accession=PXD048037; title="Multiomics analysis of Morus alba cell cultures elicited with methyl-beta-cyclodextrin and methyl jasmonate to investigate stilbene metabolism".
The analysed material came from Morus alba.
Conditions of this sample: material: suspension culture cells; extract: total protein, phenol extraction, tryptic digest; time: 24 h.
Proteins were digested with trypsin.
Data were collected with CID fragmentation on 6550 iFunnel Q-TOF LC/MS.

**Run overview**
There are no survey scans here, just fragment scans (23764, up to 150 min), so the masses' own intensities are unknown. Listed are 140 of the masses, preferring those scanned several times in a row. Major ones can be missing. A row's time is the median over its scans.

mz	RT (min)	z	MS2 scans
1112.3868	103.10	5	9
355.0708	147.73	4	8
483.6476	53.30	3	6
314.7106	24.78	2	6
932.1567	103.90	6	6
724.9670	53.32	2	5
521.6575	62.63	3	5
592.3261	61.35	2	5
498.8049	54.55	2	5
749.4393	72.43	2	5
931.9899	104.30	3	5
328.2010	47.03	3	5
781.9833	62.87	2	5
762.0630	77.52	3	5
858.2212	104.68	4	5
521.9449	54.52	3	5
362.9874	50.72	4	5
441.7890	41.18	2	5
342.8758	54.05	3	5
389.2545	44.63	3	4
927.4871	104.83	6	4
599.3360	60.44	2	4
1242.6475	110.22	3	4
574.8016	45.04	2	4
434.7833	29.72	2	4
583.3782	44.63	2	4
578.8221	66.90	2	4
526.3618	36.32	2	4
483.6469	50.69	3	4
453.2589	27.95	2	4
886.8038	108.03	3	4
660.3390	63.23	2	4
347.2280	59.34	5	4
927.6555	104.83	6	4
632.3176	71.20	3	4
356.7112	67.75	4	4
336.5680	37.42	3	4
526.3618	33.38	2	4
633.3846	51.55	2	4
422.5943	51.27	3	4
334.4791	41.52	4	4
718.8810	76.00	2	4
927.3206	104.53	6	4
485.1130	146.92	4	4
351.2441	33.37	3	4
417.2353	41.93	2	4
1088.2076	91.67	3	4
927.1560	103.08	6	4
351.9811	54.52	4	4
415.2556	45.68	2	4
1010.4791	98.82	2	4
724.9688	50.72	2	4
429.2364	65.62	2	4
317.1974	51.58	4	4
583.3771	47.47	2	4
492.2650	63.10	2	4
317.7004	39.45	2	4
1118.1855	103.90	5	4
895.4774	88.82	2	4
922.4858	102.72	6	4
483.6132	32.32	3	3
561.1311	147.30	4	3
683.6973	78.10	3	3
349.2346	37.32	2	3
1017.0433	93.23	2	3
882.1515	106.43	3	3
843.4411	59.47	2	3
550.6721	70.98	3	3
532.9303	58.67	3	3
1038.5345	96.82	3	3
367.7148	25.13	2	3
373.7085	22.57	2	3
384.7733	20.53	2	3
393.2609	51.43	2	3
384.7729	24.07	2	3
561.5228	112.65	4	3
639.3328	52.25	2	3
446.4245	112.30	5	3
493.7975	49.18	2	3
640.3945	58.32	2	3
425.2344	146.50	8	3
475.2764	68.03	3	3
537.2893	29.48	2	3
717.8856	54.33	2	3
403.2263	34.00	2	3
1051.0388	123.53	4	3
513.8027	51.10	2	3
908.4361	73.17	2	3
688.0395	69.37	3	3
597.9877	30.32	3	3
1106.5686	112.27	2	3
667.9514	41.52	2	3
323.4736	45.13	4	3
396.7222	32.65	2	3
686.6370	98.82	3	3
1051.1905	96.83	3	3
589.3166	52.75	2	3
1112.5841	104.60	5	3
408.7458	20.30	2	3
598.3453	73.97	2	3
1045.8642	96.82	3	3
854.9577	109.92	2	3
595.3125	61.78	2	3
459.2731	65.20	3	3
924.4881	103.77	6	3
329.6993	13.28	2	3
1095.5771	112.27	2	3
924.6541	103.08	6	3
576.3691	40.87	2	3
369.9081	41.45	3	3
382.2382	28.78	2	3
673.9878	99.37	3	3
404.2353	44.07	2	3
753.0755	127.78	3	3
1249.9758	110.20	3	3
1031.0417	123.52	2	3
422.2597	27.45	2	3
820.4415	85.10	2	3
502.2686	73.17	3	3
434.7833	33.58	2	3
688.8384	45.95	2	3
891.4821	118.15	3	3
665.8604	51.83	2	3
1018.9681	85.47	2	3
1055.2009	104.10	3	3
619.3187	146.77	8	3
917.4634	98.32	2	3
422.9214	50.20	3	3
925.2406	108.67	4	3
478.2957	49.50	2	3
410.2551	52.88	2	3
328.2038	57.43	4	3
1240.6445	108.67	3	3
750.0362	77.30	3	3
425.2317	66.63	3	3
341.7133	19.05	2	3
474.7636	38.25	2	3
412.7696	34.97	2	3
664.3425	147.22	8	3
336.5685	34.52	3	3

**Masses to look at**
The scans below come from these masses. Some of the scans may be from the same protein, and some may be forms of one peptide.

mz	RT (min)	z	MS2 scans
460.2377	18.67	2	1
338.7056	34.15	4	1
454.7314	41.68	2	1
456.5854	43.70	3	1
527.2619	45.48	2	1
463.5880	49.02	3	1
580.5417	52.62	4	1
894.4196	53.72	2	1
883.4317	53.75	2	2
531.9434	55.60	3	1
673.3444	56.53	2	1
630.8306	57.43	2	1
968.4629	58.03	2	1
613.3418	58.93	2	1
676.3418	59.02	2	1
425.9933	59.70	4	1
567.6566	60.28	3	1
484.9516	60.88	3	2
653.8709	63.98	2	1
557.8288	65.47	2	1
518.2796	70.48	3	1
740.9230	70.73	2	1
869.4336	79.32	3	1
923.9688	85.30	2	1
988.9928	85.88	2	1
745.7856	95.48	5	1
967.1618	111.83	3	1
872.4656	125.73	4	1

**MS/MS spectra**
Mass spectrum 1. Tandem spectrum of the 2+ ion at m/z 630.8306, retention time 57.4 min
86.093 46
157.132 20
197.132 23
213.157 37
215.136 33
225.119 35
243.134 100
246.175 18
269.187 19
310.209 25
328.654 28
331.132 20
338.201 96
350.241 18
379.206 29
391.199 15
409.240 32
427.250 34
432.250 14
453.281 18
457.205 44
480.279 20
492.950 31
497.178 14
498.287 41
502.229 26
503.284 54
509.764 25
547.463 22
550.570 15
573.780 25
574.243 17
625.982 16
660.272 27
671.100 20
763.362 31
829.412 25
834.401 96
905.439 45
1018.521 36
Ions assigned: y4 (432.250), y5 (503.284), y7 (763.362), y8 (834.401), y9 (905.439), y10 (1018.521), y10^2 (509.764), b2 (243.134), b4 (427.250), b5 (498.287), b8 (829.412), b3-H2O (338.201), b4-H2O (409.240), b5-H2O (480.279), a2 (215.136)
Rank 1: ELLAAMEAADVK, probability 0.99
From: Auxin-responsive protein (L484_011267, W9SFC7, Morus notabilis)

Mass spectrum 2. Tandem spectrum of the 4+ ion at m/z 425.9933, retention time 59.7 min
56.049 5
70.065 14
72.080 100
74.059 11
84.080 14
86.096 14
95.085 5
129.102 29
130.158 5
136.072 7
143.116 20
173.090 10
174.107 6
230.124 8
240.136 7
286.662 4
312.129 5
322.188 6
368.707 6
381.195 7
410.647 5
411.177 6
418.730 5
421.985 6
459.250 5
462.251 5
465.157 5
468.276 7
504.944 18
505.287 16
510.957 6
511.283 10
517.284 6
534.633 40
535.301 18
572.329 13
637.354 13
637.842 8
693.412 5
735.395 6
Ions assigned: y2 (322.188), y3 (459.250), y3^2 (230.124), y4 (572.329), y5 (735.395), y6^2 (418.730), y10^2 (637.354), y12^3 (510.957), y13^3 (534.633), a2 (143.116), imm. P (70.065), imm. V (72.080), imm. T (74.059), imm. K-NH3 (84.080), imm. L/I (86.096)
Rank 1: VAEKPLNLTYIHFR, probability 0.99
From: Outer envelope pore protein 24 (L484_021189, W9SHG8, Morus notabilis)

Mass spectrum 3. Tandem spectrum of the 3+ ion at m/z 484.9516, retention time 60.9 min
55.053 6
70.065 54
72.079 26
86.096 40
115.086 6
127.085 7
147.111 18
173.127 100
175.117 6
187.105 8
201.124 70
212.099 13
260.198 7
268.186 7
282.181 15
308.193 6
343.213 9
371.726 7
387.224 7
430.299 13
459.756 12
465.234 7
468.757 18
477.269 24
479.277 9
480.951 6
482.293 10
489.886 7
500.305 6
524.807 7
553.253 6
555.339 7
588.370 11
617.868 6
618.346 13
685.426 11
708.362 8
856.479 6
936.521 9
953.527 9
Ions assigned: y1 (147.111), y4 (430.299), y6 (588.370), y7 (685.426), y7^2 (343.213), y8^2 (371.726), y9 (856.479), y10 (953.527), y10^2 (477.269), b2 (201.124), b4 (387.224), b5 (500.305), y10-NH3 (936.521), y10-NH3^2 (468.757), y11-H2O^2 (524.807), y13-H2O^2 (617.868), y13-NH3^2 (618.346), b3-H2O (282.181), b5-H2O (482.293), a2 (173.127), precursor-NH3^3 (479.277), VS internal (187.105), imm. P (70.065), imm. V (72.079), imm. L/I (86.096)
Rank 1: TVVSIPNGPSALAVK, probability 0.99
From: Fructose-bisphosphate aldolase (L484_025843, W9R2N5, Morus notabilis)

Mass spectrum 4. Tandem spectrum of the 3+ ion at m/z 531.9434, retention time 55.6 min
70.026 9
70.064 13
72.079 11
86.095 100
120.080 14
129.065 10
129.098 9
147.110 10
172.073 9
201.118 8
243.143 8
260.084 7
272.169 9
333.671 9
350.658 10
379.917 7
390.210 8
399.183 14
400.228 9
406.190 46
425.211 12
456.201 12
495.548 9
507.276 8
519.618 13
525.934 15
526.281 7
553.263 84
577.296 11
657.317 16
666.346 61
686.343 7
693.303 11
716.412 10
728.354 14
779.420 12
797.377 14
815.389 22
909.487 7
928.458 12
Ions assigned: y1 (147.110), y4 (406.190), y5 (553.263), y6 (666.346), y6^2 (333.671), y7 (779.420), y7^2 (390.210), b2 (243.143), b6 (657.317), b7 (728.354), b8 (815.389), b9 (928.458), y8-NH3^2 (425.211), b8-H2O (797.377), b8-H2O^2 (399.183), precursor-H2O^3 (525.934), GSD internal (260.084), imm. L/I (86.095), imm. F (120.080)
Rank 1: NKLEGDASLLFGSDK, probability 0.99
From: Polygalacturonase inhibitor (L484_028061, W9SWB8, Morus notabilis)

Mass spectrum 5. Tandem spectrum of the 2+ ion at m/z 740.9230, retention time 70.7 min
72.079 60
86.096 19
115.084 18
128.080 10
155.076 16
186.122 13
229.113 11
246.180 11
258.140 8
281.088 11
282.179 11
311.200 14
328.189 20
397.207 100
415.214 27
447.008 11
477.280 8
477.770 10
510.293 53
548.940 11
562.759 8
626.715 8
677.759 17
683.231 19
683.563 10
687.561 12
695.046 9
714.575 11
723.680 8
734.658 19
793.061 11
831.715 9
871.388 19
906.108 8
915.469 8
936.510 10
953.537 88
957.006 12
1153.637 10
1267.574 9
Ions assigned: y2 (246.180), y10 (953.537), y10^2 (477.280), y12 (1153.637), b3 (328.189), b4 (415.214), y10-NH3 (936.510), b4-H2O (397.207), b5-H2O (510.293), imm. V (72.079), imm. L/I (86.096)
Rank 1: [Formyl]-TVVSIPNGPSALAVK, probability 0.40
From: Fructose-bisphosphate aldolase (L484_025843, W9R2N5, Morus notabilis), if the peptide is right

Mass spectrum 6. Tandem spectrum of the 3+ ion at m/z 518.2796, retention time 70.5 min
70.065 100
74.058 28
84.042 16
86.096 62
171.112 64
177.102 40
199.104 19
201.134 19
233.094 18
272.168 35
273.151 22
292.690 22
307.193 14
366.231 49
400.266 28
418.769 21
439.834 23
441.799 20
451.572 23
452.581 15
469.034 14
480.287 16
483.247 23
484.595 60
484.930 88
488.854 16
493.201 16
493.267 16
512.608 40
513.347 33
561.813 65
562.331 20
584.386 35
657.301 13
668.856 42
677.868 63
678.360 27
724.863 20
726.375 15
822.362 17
Ions assigned: y2 (272.168), y3 (400.266), y4 (513.347), y5 (584.386), y5^2 (292.690), y6^2 (366.231), y8^2 (480.287), y9^2 (561.813), y11^2 (677.868), y12^2 (726.375), y12^3 (484.595), b2 (199.104), b7 (822.362), y11-H2O^2 (668.856), a2 (171.112), precursor-NH3^3 (512.608), TM internal (233.094), imm. P (70.065), imm. L/I (86.096), y12^3 isotope (484.930)
Rank 1: TPTMYLDFALKPR, probability 0.99
From: Pirin-like protein (L484_021745, W9RWF5, Morus notabilis)

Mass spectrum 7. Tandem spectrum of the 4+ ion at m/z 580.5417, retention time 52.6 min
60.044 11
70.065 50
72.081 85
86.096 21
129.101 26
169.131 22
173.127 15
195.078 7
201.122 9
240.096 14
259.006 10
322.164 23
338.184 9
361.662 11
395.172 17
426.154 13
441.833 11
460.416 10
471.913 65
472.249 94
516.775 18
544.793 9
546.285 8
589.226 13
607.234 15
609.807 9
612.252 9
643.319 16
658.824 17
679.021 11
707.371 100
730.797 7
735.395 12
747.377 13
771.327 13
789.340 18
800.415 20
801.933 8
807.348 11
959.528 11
Ions assigned: y2 (338.184), y4 (546.285), y5 (643.319), y5^2 (322.164), y9^2 (544.793), y12^2 (707.371), y12^3 (471.913), y14^2 (800.415), b5 (607.234), b7 (807.348), b2-H2O (240.096), b4-H2O (426.154), b5-H2O (589.226), b7-H2O (789.340), IS-CO internal (173.127), IS internal (201.122), imm. S (60.044), imm. P (70.065), imm. V (72.081), imm. L/I (86.096), y12^3 isotope (472.249)
Rank 1: EQADYISVPVEGPYKPAHYR, probability 0.90
From: Adenosylhomocysteinase (L484_026840, W9R5W4, Morus notabilis)

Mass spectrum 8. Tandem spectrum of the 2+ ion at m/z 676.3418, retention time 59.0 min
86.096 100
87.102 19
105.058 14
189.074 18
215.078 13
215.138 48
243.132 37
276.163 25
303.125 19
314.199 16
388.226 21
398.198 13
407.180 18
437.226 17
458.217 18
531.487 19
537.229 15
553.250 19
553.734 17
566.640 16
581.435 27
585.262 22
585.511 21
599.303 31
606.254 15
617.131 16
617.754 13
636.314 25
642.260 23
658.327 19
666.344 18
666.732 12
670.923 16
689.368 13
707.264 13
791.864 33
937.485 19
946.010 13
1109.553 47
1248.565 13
Ions assigned: y6 (666.344), y9 (937.485), y11 (1109.553), b2 (243.132), a2 (215.138), imm. L/I (86.096)
Rank 1: LEGDASLLFGSDK, probability 0.90
From: Polygalacturonase inhibitor (L484_028061, W9SWB8, Morus notabilis)

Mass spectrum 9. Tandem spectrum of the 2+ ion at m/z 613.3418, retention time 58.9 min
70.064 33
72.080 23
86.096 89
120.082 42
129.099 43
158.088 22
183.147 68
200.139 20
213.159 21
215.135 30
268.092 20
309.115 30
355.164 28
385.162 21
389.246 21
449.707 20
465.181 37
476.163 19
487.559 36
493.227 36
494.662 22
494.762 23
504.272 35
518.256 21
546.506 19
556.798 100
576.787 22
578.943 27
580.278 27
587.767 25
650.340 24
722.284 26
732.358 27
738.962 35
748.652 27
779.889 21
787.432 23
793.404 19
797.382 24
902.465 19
Ions assigned: y7 (787.432), y8 (902.465), y10^2 (556.798), a2 (183.147), imm. P (70.064), imm. L/I (86.096)
Rank 1: IPLDLNINADK, probability 0.90
From: Protein TIC110 (L484_002222, W9QCT3, Morus notabilis)

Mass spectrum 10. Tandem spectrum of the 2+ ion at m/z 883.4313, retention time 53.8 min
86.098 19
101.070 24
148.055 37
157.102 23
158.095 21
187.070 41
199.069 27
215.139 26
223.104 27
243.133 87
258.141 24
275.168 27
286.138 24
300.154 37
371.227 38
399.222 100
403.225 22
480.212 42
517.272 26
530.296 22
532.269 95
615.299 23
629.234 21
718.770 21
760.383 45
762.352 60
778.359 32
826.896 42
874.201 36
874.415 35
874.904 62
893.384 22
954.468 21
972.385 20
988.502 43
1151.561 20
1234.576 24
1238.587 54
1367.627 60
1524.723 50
Ions assigned: y2 (275.168), y3 (403.225), y4 (532.269), y6 (760.383), y8 (988.502), y9 (1151.561), y10 (1238.587), y11 (1367.627), y13^2 (762.352), y14^2 (826.896), b2 (243.133), b3 (300.154), b4 (399.222), b6 (615.299), b7 (778.359), b8 (893.384), b11 (1234.576), y2-NH3 (258.141), a2 (215.139), a4 (371.227), precursor-H2O^2 (874.415), precursor-NH3^2 (874.904), EG internal (187.070), EGV internal (286.138), imm. L/I (86.098), imm. Q (101.070)
Rank 1: LEGVESYDIDIEQQK, probability 0.99
From: Copper transport protein ATOX1 (L484_018316, W9QGD7, Morus notabilis)

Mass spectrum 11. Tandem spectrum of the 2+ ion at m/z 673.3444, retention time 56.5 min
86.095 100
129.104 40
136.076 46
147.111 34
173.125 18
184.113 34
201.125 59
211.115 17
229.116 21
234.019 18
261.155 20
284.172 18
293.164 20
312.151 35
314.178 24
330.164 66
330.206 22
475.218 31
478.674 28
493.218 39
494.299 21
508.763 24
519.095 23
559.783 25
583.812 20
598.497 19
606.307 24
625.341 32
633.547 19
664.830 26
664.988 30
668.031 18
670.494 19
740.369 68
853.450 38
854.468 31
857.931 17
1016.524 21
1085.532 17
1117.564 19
Ions assigned: y1 (147.111), y2 (261.155), y5 (625.341), y6 (740.369), y7 (853.450), y8 (1016.524), y8^2 (508.763), y9 (1117.564), b2 (229.116), b3 (330.164), b5 (606.307), b9 (1085.532), y1-H2O (129.104), b3-H2O (312.151), b4-H2O (475.218), a2 (201.125), precursor-NH3^2 (664.830), imm. L/I (86.095), imm. Y (136.076)
Rank 1: [Formyl]-SLTYLDLNHNK, probability 0.75 / S[Formyl]LTYLDLNHNK, probability 0.10
Same sequence; the site is what is uncertain.
From: Polygalacturonase inhibitor (L484_028061, W9SWB8, Morus notabilis)

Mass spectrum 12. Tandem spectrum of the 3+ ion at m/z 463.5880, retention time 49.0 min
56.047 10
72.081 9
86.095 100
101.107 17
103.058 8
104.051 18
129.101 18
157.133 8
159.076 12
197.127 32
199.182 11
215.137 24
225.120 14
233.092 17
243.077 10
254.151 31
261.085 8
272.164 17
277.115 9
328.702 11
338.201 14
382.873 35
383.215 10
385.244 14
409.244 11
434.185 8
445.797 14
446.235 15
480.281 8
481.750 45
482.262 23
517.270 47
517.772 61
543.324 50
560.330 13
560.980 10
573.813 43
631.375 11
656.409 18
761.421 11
Ions assigned: y5 (560.330), y6 (631.375), y8^2 (446.235), y9^2 (481.750), y10^2 (517.270), y11^2 (573.813), y11^3 (382.873), y1-H2O (129.101), y5-NH3^2 (272.164), b2-H2O (225.120), b3-H2O (338.201), b4-H2O (409.244), b5-H2O (480.281), a2 (215.137), imm. V (72.081), imm. L/I (86.095), imm. K (101.107), imm. M (104.051)
Rank 1: ELLAAMEAADVKK, probability 0.99
From: Auxin-responsive protein (L484_011267, W9SFC7, Morus notabilis)

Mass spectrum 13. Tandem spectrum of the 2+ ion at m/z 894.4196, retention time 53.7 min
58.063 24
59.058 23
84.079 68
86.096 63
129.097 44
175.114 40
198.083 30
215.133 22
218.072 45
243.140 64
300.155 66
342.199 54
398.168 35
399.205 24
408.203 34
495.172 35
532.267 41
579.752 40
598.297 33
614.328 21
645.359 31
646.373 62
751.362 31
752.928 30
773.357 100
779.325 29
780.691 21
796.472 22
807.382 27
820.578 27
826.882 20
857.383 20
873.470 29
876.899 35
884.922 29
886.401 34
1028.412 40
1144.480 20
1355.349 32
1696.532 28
Ions assigned: y4 (532.267), y5 (645.359), y7 (873.470), y13^2 (773.357), b3 (300.155), imm. L/I (86.096)
Rank 1: LEGVESYDIDIEQQK, carrying a sodium ion in place of a proton (+21.982 Da) at an undetermined site, probability 0.40
From: Copper transport protein ATOX1 (L484_018316, W9QGD7, Morus notabilis), if the peptide is right

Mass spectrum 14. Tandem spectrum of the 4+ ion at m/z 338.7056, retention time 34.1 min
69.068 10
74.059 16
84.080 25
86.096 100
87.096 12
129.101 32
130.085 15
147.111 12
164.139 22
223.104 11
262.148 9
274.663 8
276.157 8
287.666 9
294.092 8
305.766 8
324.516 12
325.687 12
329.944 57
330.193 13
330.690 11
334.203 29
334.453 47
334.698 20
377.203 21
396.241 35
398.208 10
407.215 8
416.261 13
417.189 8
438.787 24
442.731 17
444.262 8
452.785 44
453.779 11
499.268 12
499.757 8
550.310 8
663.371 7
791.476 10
Ions assigned: y1 (147.111), y1^2 (74.059), y2 (276.157), y3 (377.203), y7^2 (407.215), y8^2 (442.731), y9^2 (499.268), b7 (791.476), b7^2 (396.241), b8^2 (452.785), y1-H2O (129.101), y1-NH3 (130.085), y7-H2O^2 (398.208), precursor-H2O^4 (334.203), precursor-NH3^4 (334.453), imm. K-NH3 (84.080), imm. L/I (86.096)
Rank 1: KLILAHDIATEK, probability 0.99
From: Pyruvate dehydrogenase E1 component subunit alpha (L484_027852, W9RNK6, Morus notabilis)

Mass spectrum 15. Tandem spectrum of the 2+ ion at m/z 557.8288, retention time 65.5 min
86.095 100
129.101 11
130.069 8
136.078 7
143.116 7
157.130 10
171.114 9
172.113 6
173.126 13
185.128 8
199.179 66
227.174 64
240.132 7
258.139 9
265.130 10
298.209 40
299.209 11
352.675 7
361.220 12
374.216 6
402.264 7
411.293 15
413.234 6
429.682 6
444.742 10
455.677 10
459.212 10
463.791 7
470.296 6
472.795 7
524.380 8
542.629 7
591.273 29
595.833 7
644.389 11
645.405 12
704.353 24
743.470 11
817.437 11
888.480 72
Ions assigned: y3 (361.220), y5 (591.273), y6 (704.353), y7 (817.437), y8 (888.480), y8^2 (444.742), b2 (227.174), b3 (298.209), b4 (411.293), b5 (524.380), y4-NH3 (459.212), a2 (199.179), LA internal (185.128), imm. L/I (86.095)
Rank 1: LLALIDDVSR, probability 0.99
From: EIF3F/CSN6-like C-terminal domain-containing protein (L484_026378, W9QY95, Morus notabilis)

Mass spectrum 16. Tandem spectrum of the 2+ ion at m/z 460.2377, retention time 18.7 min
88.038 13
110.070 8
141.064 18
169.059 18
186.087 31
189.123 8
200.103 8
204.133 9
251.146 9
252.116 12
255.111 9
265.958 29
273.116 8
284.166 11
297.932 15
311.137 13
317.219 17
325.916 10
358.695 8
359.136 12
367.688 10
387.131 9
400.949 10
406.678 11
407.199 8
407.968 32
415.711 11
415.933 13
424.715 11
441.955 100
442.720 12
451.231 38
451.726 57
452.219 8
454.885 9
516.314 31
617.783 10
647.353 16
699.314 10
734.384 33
Ions assigned: y2 (204.133), y3 (317.219), y5 (516.314), y6 (647.353), y7 (734.384), y8^2 (424.715), b2 (186.087), b3 (273.116), y7-H2O^2 (358.695), y8-H2O^2 (415.711), b2-NH3 (169.059), b3-H2O (255.111), b4-NH3 (387.131), b7-NH3 (699.314), precursor-H2O^2 (451.231), precursor-NH3^2 (451.726), AQ internal (200.103)
Rank 1: ANSMAQLGK, probability 0.99
From: Fructose-bisphosphate aldolase (L484_025843, W9R2N5, Morus notabilis)

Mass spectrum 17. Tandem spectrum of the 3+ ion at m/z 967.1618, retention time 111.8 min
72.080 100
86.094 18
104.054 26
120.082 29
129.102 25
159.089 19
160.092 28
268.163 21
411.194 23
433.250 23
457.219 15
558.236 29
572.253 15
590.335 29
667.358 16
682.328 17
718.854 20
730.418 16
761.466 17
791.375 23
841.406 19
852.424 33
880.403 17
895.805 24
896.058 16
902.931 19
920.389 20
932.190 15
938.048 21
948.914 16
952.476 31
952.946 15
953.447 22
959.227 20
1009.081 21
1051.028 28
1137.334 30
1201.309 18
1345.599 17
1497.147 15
Ions assigned: nothing assigned
Rank 1: unassigned

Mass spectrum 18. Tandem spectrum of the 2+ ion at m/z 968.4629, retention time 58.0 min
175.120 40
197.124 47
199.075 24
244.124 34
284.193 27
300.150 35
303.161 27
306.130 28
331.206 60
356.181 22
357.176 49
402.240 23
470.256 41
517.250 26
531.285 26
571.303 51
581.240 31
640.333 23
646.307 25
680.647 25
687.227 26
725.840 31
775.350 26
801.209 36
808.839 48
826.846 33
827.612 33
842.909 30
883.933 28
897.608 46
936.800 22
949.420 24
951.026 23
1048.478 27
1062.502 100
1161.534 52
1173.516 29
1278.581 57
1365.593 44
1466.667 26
Ions assigned: y1 (175.120), y3 (331.206), y4 (402.240), y5 (531.285), y6 (646.307), y7 (775.350), y10 (1062.502), y12 (1278.581), y13 (1365.593), y14 (1466.667), y16^2 (826.846), b3 (284.193), b5 (470.256), b6 (571.303), b11 (1048.478), b12 (1161.534), y11-H2O (1173.516), b7-H2O (640.333), IDA internal (300.150), EAGV internal (357.176)
Rank 1: GLIDATSSESSLEDEAGVR, probability 0.99
From: Aspartyl aminopeptidase (L484_002684, W9S8L4, Morus notabilis)

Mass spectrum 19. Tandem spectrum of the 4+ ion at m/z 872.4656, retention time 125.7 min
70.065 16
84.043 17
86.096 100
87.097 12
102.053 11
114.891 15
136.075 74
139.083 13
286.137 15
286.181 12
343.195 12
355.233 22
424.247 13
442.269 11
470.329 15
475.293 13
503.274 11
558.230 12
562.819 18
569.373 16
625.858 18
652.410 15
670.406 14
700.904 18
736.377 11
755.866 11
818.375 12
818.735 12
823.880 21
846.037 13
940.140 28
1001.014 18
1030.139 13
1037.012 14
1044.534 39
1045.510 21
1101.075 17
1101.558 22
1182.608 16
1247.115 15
Ions assigned: y7 (736.377), y18^2 (1001.014), y19^2 (1044.534), y20^2 (1101.075), y21^2 (1182.608), y22^2 (1247.115), b3 (355.233), b5 (569.373), b6 (670.406), b6-H2O (652.410), imm. P (70.065), imm. E-H2O (84.043), imm. L/I (86.096), imm. Y (136.075)
Rank 1: QLLLTTPGLGEYISGAILFEETLYQSTTDGKK, probability 0.90
From: Fructose-bisphosphate aldolase (L484_025843, W9R2N5, Morus notabilis)

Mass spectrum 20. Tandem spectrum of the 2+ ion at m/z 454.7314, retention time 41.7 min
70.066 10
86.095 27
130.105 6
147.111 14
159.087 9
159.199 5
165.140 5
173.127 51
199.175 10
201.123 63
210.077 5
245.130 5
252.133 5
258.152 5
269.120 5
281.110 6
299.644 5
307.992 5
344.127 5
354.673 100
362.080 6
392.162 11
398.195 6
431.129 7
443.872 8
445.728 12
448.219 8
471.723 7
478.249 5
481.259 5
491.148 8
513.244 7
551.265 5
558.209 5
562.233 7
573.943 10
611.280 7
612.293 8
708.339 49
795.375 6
Ions assigned: y1 (147.111), y5 (611.280), y6 (708.339), y6^2 (354.673), y7 (795.375), y7^2 (398.195), b2 (201.123), a2 (173.127), precursor-H2O^2 (445.728), PMAFD internal (562.233), imm. P (70.066), imm. L/I (86.095)
Rank 1: LSPMAFDK, probability 0.90
From: EIF3F/CSN6-like C-terminal domain-containing protein (L484_026378, W9QY95, Morus notabilis)

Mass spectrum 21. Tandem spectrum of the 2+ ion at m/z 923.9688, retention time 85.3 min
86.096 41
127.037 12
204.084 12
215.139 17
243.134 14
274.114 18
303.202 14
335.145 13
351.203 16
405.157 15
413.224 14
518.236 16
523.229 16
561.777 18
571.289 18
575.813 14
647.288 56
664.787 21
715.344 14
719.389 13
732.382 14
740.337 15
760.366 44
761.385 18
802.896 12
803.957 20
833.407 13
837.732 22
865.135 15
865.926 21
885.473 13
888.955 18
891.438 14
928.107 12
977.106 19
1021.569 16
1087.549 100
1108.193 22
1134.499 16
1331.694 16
Ions assigned: y2 (335.145), y6 (719.389), y8 (891.438), y10 (1087.549), y12 (1331.694), y14^2 (802.896), b2 (243.134), b5 (647.288), b6 (760.366), a2 (215.139), imm. L/I (86.096)
Rank 1: IEIC[Carbamidomethyl]MLPVGDGITLC[Carbamidomethyl]R, probability 0.90
From: Caffeoyl-CoA O-methyltransferase (L484_027504, W9S8U4, Morus notabilis)

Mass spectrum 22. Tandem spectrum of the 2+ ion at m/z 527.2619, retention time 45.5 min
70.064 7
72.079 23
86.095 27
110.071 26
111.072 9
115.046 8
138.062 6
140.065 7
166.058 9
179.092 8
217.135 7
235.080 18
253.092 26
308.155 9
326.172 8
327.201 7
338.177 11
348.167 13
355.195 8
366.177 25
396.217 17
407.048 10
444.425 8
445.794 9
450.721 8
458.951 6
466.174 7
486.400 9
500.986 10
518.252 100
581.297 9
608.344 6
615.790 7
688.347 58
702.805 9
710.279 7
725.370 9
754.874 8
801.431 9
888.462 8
Ions assigned: y6 (688.347), y7 (801.431), y8 (888.462), b1 (166.058), b2 (253.092), b3 (366.177), b2-H2O (235.080), b3-H2O (348.167), a3 (338.177), precursor-H2O^2 (518.252), LPD internal (326.172), imm. P (70.064), imm. L/I (86.095), imm. H (110.071)
Rank 1: [Formyl]-HSLPDGLMR, probability 0.35
From: Adenosylhomocysteinase (L484_026840, W9R5W4, Morus notabilis), if the peptide is right

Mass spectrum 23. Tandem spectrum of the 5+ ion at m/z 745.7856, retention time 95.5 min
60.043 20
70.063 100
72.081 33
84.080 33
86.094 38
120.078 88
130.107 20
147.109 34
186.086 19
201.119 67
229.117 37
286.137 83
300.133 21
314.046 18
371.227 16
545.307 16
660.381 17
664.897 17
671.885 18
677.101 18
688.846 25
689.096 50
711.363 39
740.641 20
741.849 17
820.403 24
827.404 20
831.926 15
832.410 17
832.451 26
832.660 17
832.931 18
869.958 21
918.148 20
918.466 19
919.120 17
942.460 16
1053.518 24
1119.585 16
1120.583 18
Ions assigned: y18^2 (1119.585), y23^3 (918.148), b2 (229.117), b3 (286.137), imm. P (70.063), imm. K-NH3 (84.080), imm. L/I (86.094), imm. F (120.078)
Rank 1: DLGLPAIGFSPMANTPILLHDHNEFLNKDEYLK selected as M+2, probability 0.50 / DLGLPAIGFSPMAN[Deamidated]TPILLHDHNEFLNKDEYLK selected as M+1, probability 0.05
The extra dalton could be deamidation or an isotope peak.
From: Peptidase M20 dimerisation domain-containing protein (L484_002939, W9R3V0, Morus notabilis), if the peptide is right

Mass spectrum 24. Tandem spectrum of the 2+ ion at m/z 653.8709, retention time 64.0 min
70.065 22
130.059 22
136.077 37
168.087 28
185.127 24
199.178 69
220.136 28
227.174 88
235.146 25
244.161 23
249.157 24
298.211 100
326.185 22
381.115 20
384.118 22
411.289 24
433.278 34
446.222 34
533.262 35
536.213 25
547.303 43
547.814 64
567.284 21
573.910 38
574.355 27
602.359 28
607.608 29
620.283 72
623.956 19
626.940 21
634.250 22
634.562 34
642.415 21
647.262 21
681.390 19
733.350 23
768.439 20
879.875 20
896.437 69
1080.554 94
Ions assigned: y4 (446.222), y5 (533.262), y6 (620.283), y8 (896.437), y10 (1080.554), b2 (227.174), b3 (298.211), b4 (411.289), b5 (574.355), a2 (199.178), LA internal (185.127), imm. P (70.065), imm. Y (136.077)
Rank 1: LLALYLSSPDSK, probability 0.99
From: Coatomer subunit epsilon (L484_025945, W9R7F8, Morus notabilis)

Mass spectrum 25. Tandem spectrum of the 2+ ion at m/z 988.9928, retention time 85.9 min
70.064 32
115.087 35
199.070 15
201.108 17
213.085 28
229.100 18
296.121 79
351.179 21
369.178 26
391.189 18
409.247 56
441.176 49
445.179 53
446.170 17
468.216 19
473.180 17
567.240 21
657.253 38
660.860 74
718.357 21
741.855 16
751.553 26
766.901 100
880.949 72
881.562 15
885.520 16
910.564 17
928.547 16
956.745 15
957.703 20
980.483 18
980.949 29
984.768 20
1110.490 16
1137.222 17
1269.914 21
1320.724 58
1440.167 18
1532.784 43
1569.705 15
Ions assigned: y3 (409.247), y11 (1320.724), y11^2 (660.860), y13 (1532.784), y13^2 (766.901), y15^2 (880.949), b4 (445.179), b6 (657.253), b2-H2O (199.070), b3-H2O (296.121), precursor-NH3^2 (980.483), PD internal (213.085), PM internal (229.100), imm. P (70.064)
Rank 1: ESPMPDPPE[Methyl]LFSNIYVK, probability 0.35
From: Pyruvate dehydrogenase E1 component subunit alpha (L484_027852, W9RNK6, Morus notabilis), if the peptide is right

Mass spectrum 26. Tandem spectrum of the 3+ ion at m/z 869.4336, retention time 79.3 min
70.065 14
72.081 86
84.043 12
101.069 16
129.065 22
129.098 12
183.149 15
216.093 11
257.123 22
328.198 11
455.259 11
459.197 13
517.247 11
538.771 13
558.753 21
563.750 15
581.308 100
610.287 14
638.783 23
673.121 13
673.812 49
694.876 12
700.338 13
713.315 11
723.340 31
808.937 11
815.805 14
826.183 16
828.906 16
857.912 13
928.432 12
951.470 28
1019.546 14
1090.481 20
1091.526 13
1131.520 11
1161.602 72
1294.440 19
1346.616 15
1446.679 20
Ions assigned: y9 (951.470), y11 (1161.602), y11^2 (581.308), y13^2 (694.876), b11 (1090.481), b14 (1346.616), b14^2 (673.812), b15^2 (723.340), y3-H2O (328.198), b19-NH3^2 (928.432), GA internal (129.065), GAQ internal (257.123), imm. P (70.065), imm. V (72.081), imm. Q-NH3 (84.043)
Rank 1: DSGFYGGHGIVGAQVPLGC[Carbamidomethyl]GLAFAQK, probability 0.60
From: Pyruvate dehydrogenase E1 component subunit alpha (L484_027852, W9RNK6, Morus notabilis), if the peptide is right

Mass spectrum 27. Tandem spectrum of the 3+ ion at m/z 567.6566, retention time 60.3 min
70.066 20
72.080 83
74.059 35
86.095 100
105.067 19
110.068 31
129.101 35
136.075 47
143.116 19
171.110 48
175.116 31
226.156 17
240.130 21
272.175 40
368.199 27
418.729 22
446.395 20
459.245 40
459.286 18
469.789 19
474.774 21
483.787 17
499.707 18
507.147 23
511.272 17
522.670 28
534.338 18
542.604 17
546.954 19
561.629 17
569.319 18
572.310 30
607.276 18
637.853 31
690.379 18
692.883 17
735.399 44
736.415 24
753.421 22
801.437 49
Same neutral mass as scan 2, at another charge. Recurring here: that scan's y3, y5 and y6^2.
Ions assigned: y1 (175.116), y3 (459.245), y5 (735.399), y5^2 (368.199), y6^2 (418.729), y13^2 (801.437), b2 (171.110), b9^2 (483.787), b12^2 (690.379), y11-NH3^2 (692.883), b9-H2O^2 (474.774), a2 (143.116), KP internal (226.156), imm. P (70.066), imm. V (72.080), imm. T (74.059), imm. L/I (86.095), imm. H (110.068), imm. Y (136.075)
Rank 1: VAEKPLNLTYIHFR, probability 0.99
From: Outer envelope pore protein 24 (L484_021189, W9SHG8, Morus notabilis)

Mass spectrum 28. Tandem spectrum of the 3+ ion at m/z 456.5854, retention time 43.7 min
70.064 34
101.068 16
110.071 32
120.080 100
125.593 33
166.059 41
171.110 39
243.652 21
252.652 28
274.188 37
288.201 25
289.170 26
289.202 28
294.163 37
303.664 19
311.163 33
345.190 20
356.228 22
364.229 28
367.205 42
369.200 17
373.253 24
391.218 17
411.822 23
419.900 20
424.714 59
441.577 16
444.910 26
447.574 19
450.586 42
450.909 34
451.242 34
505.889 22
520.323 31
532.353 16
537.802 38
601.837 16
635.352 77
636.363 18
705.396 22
Ions assigned: y2 (274.188), y3 (373.253), y4 (520.323), y5 (635.352), y9^2 (537.802), y10^2 (601.837), b1 (166.059), b4^2 (252.652), b6^2 (367.205), b7^2 (424.714), y3-NH3 (356.228), b5-H2O^2 (294.163), precursor-H2O^3 (450.586), precursor-NH3^3 (450.909), imm. P (70.064), imm. H (110.071), imm. F (120.080), precursor-NH3^3 isotope (451.242)
Rank 1: [Formyl]-HKIPTQDFVVR, probability 0.85
From: Aspartyl aminopeptidase (L484_002684, W9S8L4, Morus notabilis)

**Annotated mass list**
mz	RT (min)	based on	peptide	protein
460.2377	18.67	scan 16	ANSMAQLGK	Fructose-bisphosphate aldolase (W9R2N5)
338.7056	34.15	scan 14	KLILAHDIATEK	Pyruvate dehydrogenase E1 component subunit alpha (W9RNK6)
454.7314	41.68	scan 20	LSPMAFDK	EIF3F/CSN6-like C-terminal domain-containing protein (W9QY95)
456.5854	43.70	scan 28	[Formyl]-HKIPTQDFVVR	Aspartyl aminopeptidase (W9S8L4)
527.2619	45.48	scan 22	[Formyl]-HSLPDGLMR (only a guess)	Adenosylhomocysteinase (W9R5W4), if the peptide is right
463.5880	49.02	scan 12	ELLAAMEAADVKK	Auxin-responsive protein (W9SFC7)
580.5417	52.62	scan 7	EQADYISVPVEGPYKPAHYR	Adenosylhomocysteinase (W9R5W4)
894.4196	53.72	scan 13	LEGVESYDIDIEQQK and a sodium ion in place of a proton (+21.982 Da), position not fixed by the fragments (only a guess)	Copper transport protein ATOX1 (W9QGD7), if the peptide is right
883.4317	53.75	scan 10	LEGVESYDIDIEQQK	Copper transport protein ATOX1 (W9QGD7)
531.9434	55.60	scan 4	NKLEGDASLLFGSDK	Polygalacturonase inhibitor (W9SWB8)
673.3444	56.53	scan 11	[Formyl]-SLTYLDLNHNK (site uncertain)	Polygalacturonase inhibitor (W9SWB8)
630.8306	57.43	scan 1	ELLAAMEAADVK	Auxin-responsive protein (W9SFC7)
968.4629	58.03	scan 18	GLIDATSSESSLEDEAGVR	Aspartyl aminopeptidase (W9S8L4)
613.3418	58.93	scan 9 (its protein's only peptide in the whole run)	IPLDLNINADK	Protein TIC110 (W9QCT3) (rests on one peptide)
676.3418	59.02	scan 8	LEGDASLLFGSDK	Polygalacturonase inhibitor (W9SWB8)
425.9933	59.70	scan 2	VAEKPLNLTYIHFR	Outer envelope pore protein 24 (W9SHG8)
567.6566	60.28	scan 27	VAEKPLNLTYIHFR	Outer envelope pore protein 24 (W9SHG8)
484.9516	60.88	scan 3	TVVSIPNGPSALAVK	Fructose-bisphosphate aldolase (W9R2N5)
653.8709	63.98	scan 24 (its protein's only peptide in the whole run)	LLALYLSSPDSK	Coatomer subunit epsilon (W9R7F8) (rests on one peptide)
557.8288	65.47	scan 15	LLALIDDVSR	EIF3F/CSN6-like C-terminal domain-containing protein (W9QY95)
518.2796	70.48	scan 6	TPTMYLDFALKPR	Pirin-like protein (W9RWF5)
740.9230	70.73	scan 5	[Formyl]-TVVSIPNGPSALAVK (only a guess)	Fructose-bisphosphate aldolase (W9R2N5), if the peptide is right
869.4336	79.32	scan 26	DSGFYGGHGIVGAQVPLGC[Carbamidomethyl]GLAFAQK (uncertain)	Pyruvate dehydrogenase E1 component subunit alpha (W9RNK6), if the peptide is right
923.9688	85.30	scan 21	IEIC[Carbamidomethyl]MLPVGDGITLC[Carbamidomethyl]R	Caffeoyl-CoA O-methyltransferase (W9S8U4)
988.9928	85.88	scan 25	ESPMPDPPE[Methyl]LFSNIYVK (only a guess)	Pyruvate dehydrogenase E1 component subunit alpha (W9RNK6), if the peptide is right
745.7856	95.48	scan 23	DLGLPAIGFSPMANTPILLHDHNEFLNKDEYLK selected as M+2 (uncertain)	Peptidase M20 dimerisation domain-containing protein (W9R3V0), if the peptide is right
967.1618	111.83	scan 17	unknown	-
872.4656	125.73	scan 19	QLLLTTPGLGEYISGAILFEETLYQSTTDGKK	Fructose-bisphosphate aldolase (W9R2N5)

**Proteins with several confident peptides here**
- Scans 1 and 12: 2 peptides of Auxin-responsive protein (L484_011267, W9SFC7, Morus notabilis). These scans cover residues 316-328 of its 402 residues.
- Scans 3, 16 and 19: 3 peptides of Fructose-bisphosphate aldolase (L484_025843, W9R2N5, Morus notabilis). These scans cover residues 92-123, 180-194 and 361-369 of its 390 residues. Scan 5 may belong here too.
- Scans 4, 8 and 11: 3 peptides of Polygalacturonase inhibitor (L484_028061, W9SWB8, Morus notabilis). These scans cover residues 225-239 and 264-274 of its 332 residues.
- Scans 15 and 20: 2 peptides of EIF3F/CSN6-like C-terminal domain-containing protein (L484_026378, W9QY95, Morus notabilis). These scans cover residues 58-67 and 97-104 of its 140 residues.
- Scans 18 and 28: 2 peptides of Aspartyl aminopeptidase (L484_002684, W9S8L4, Morus notabilis). These scans cover residues 306-324 and 430-440 of its 507 residues.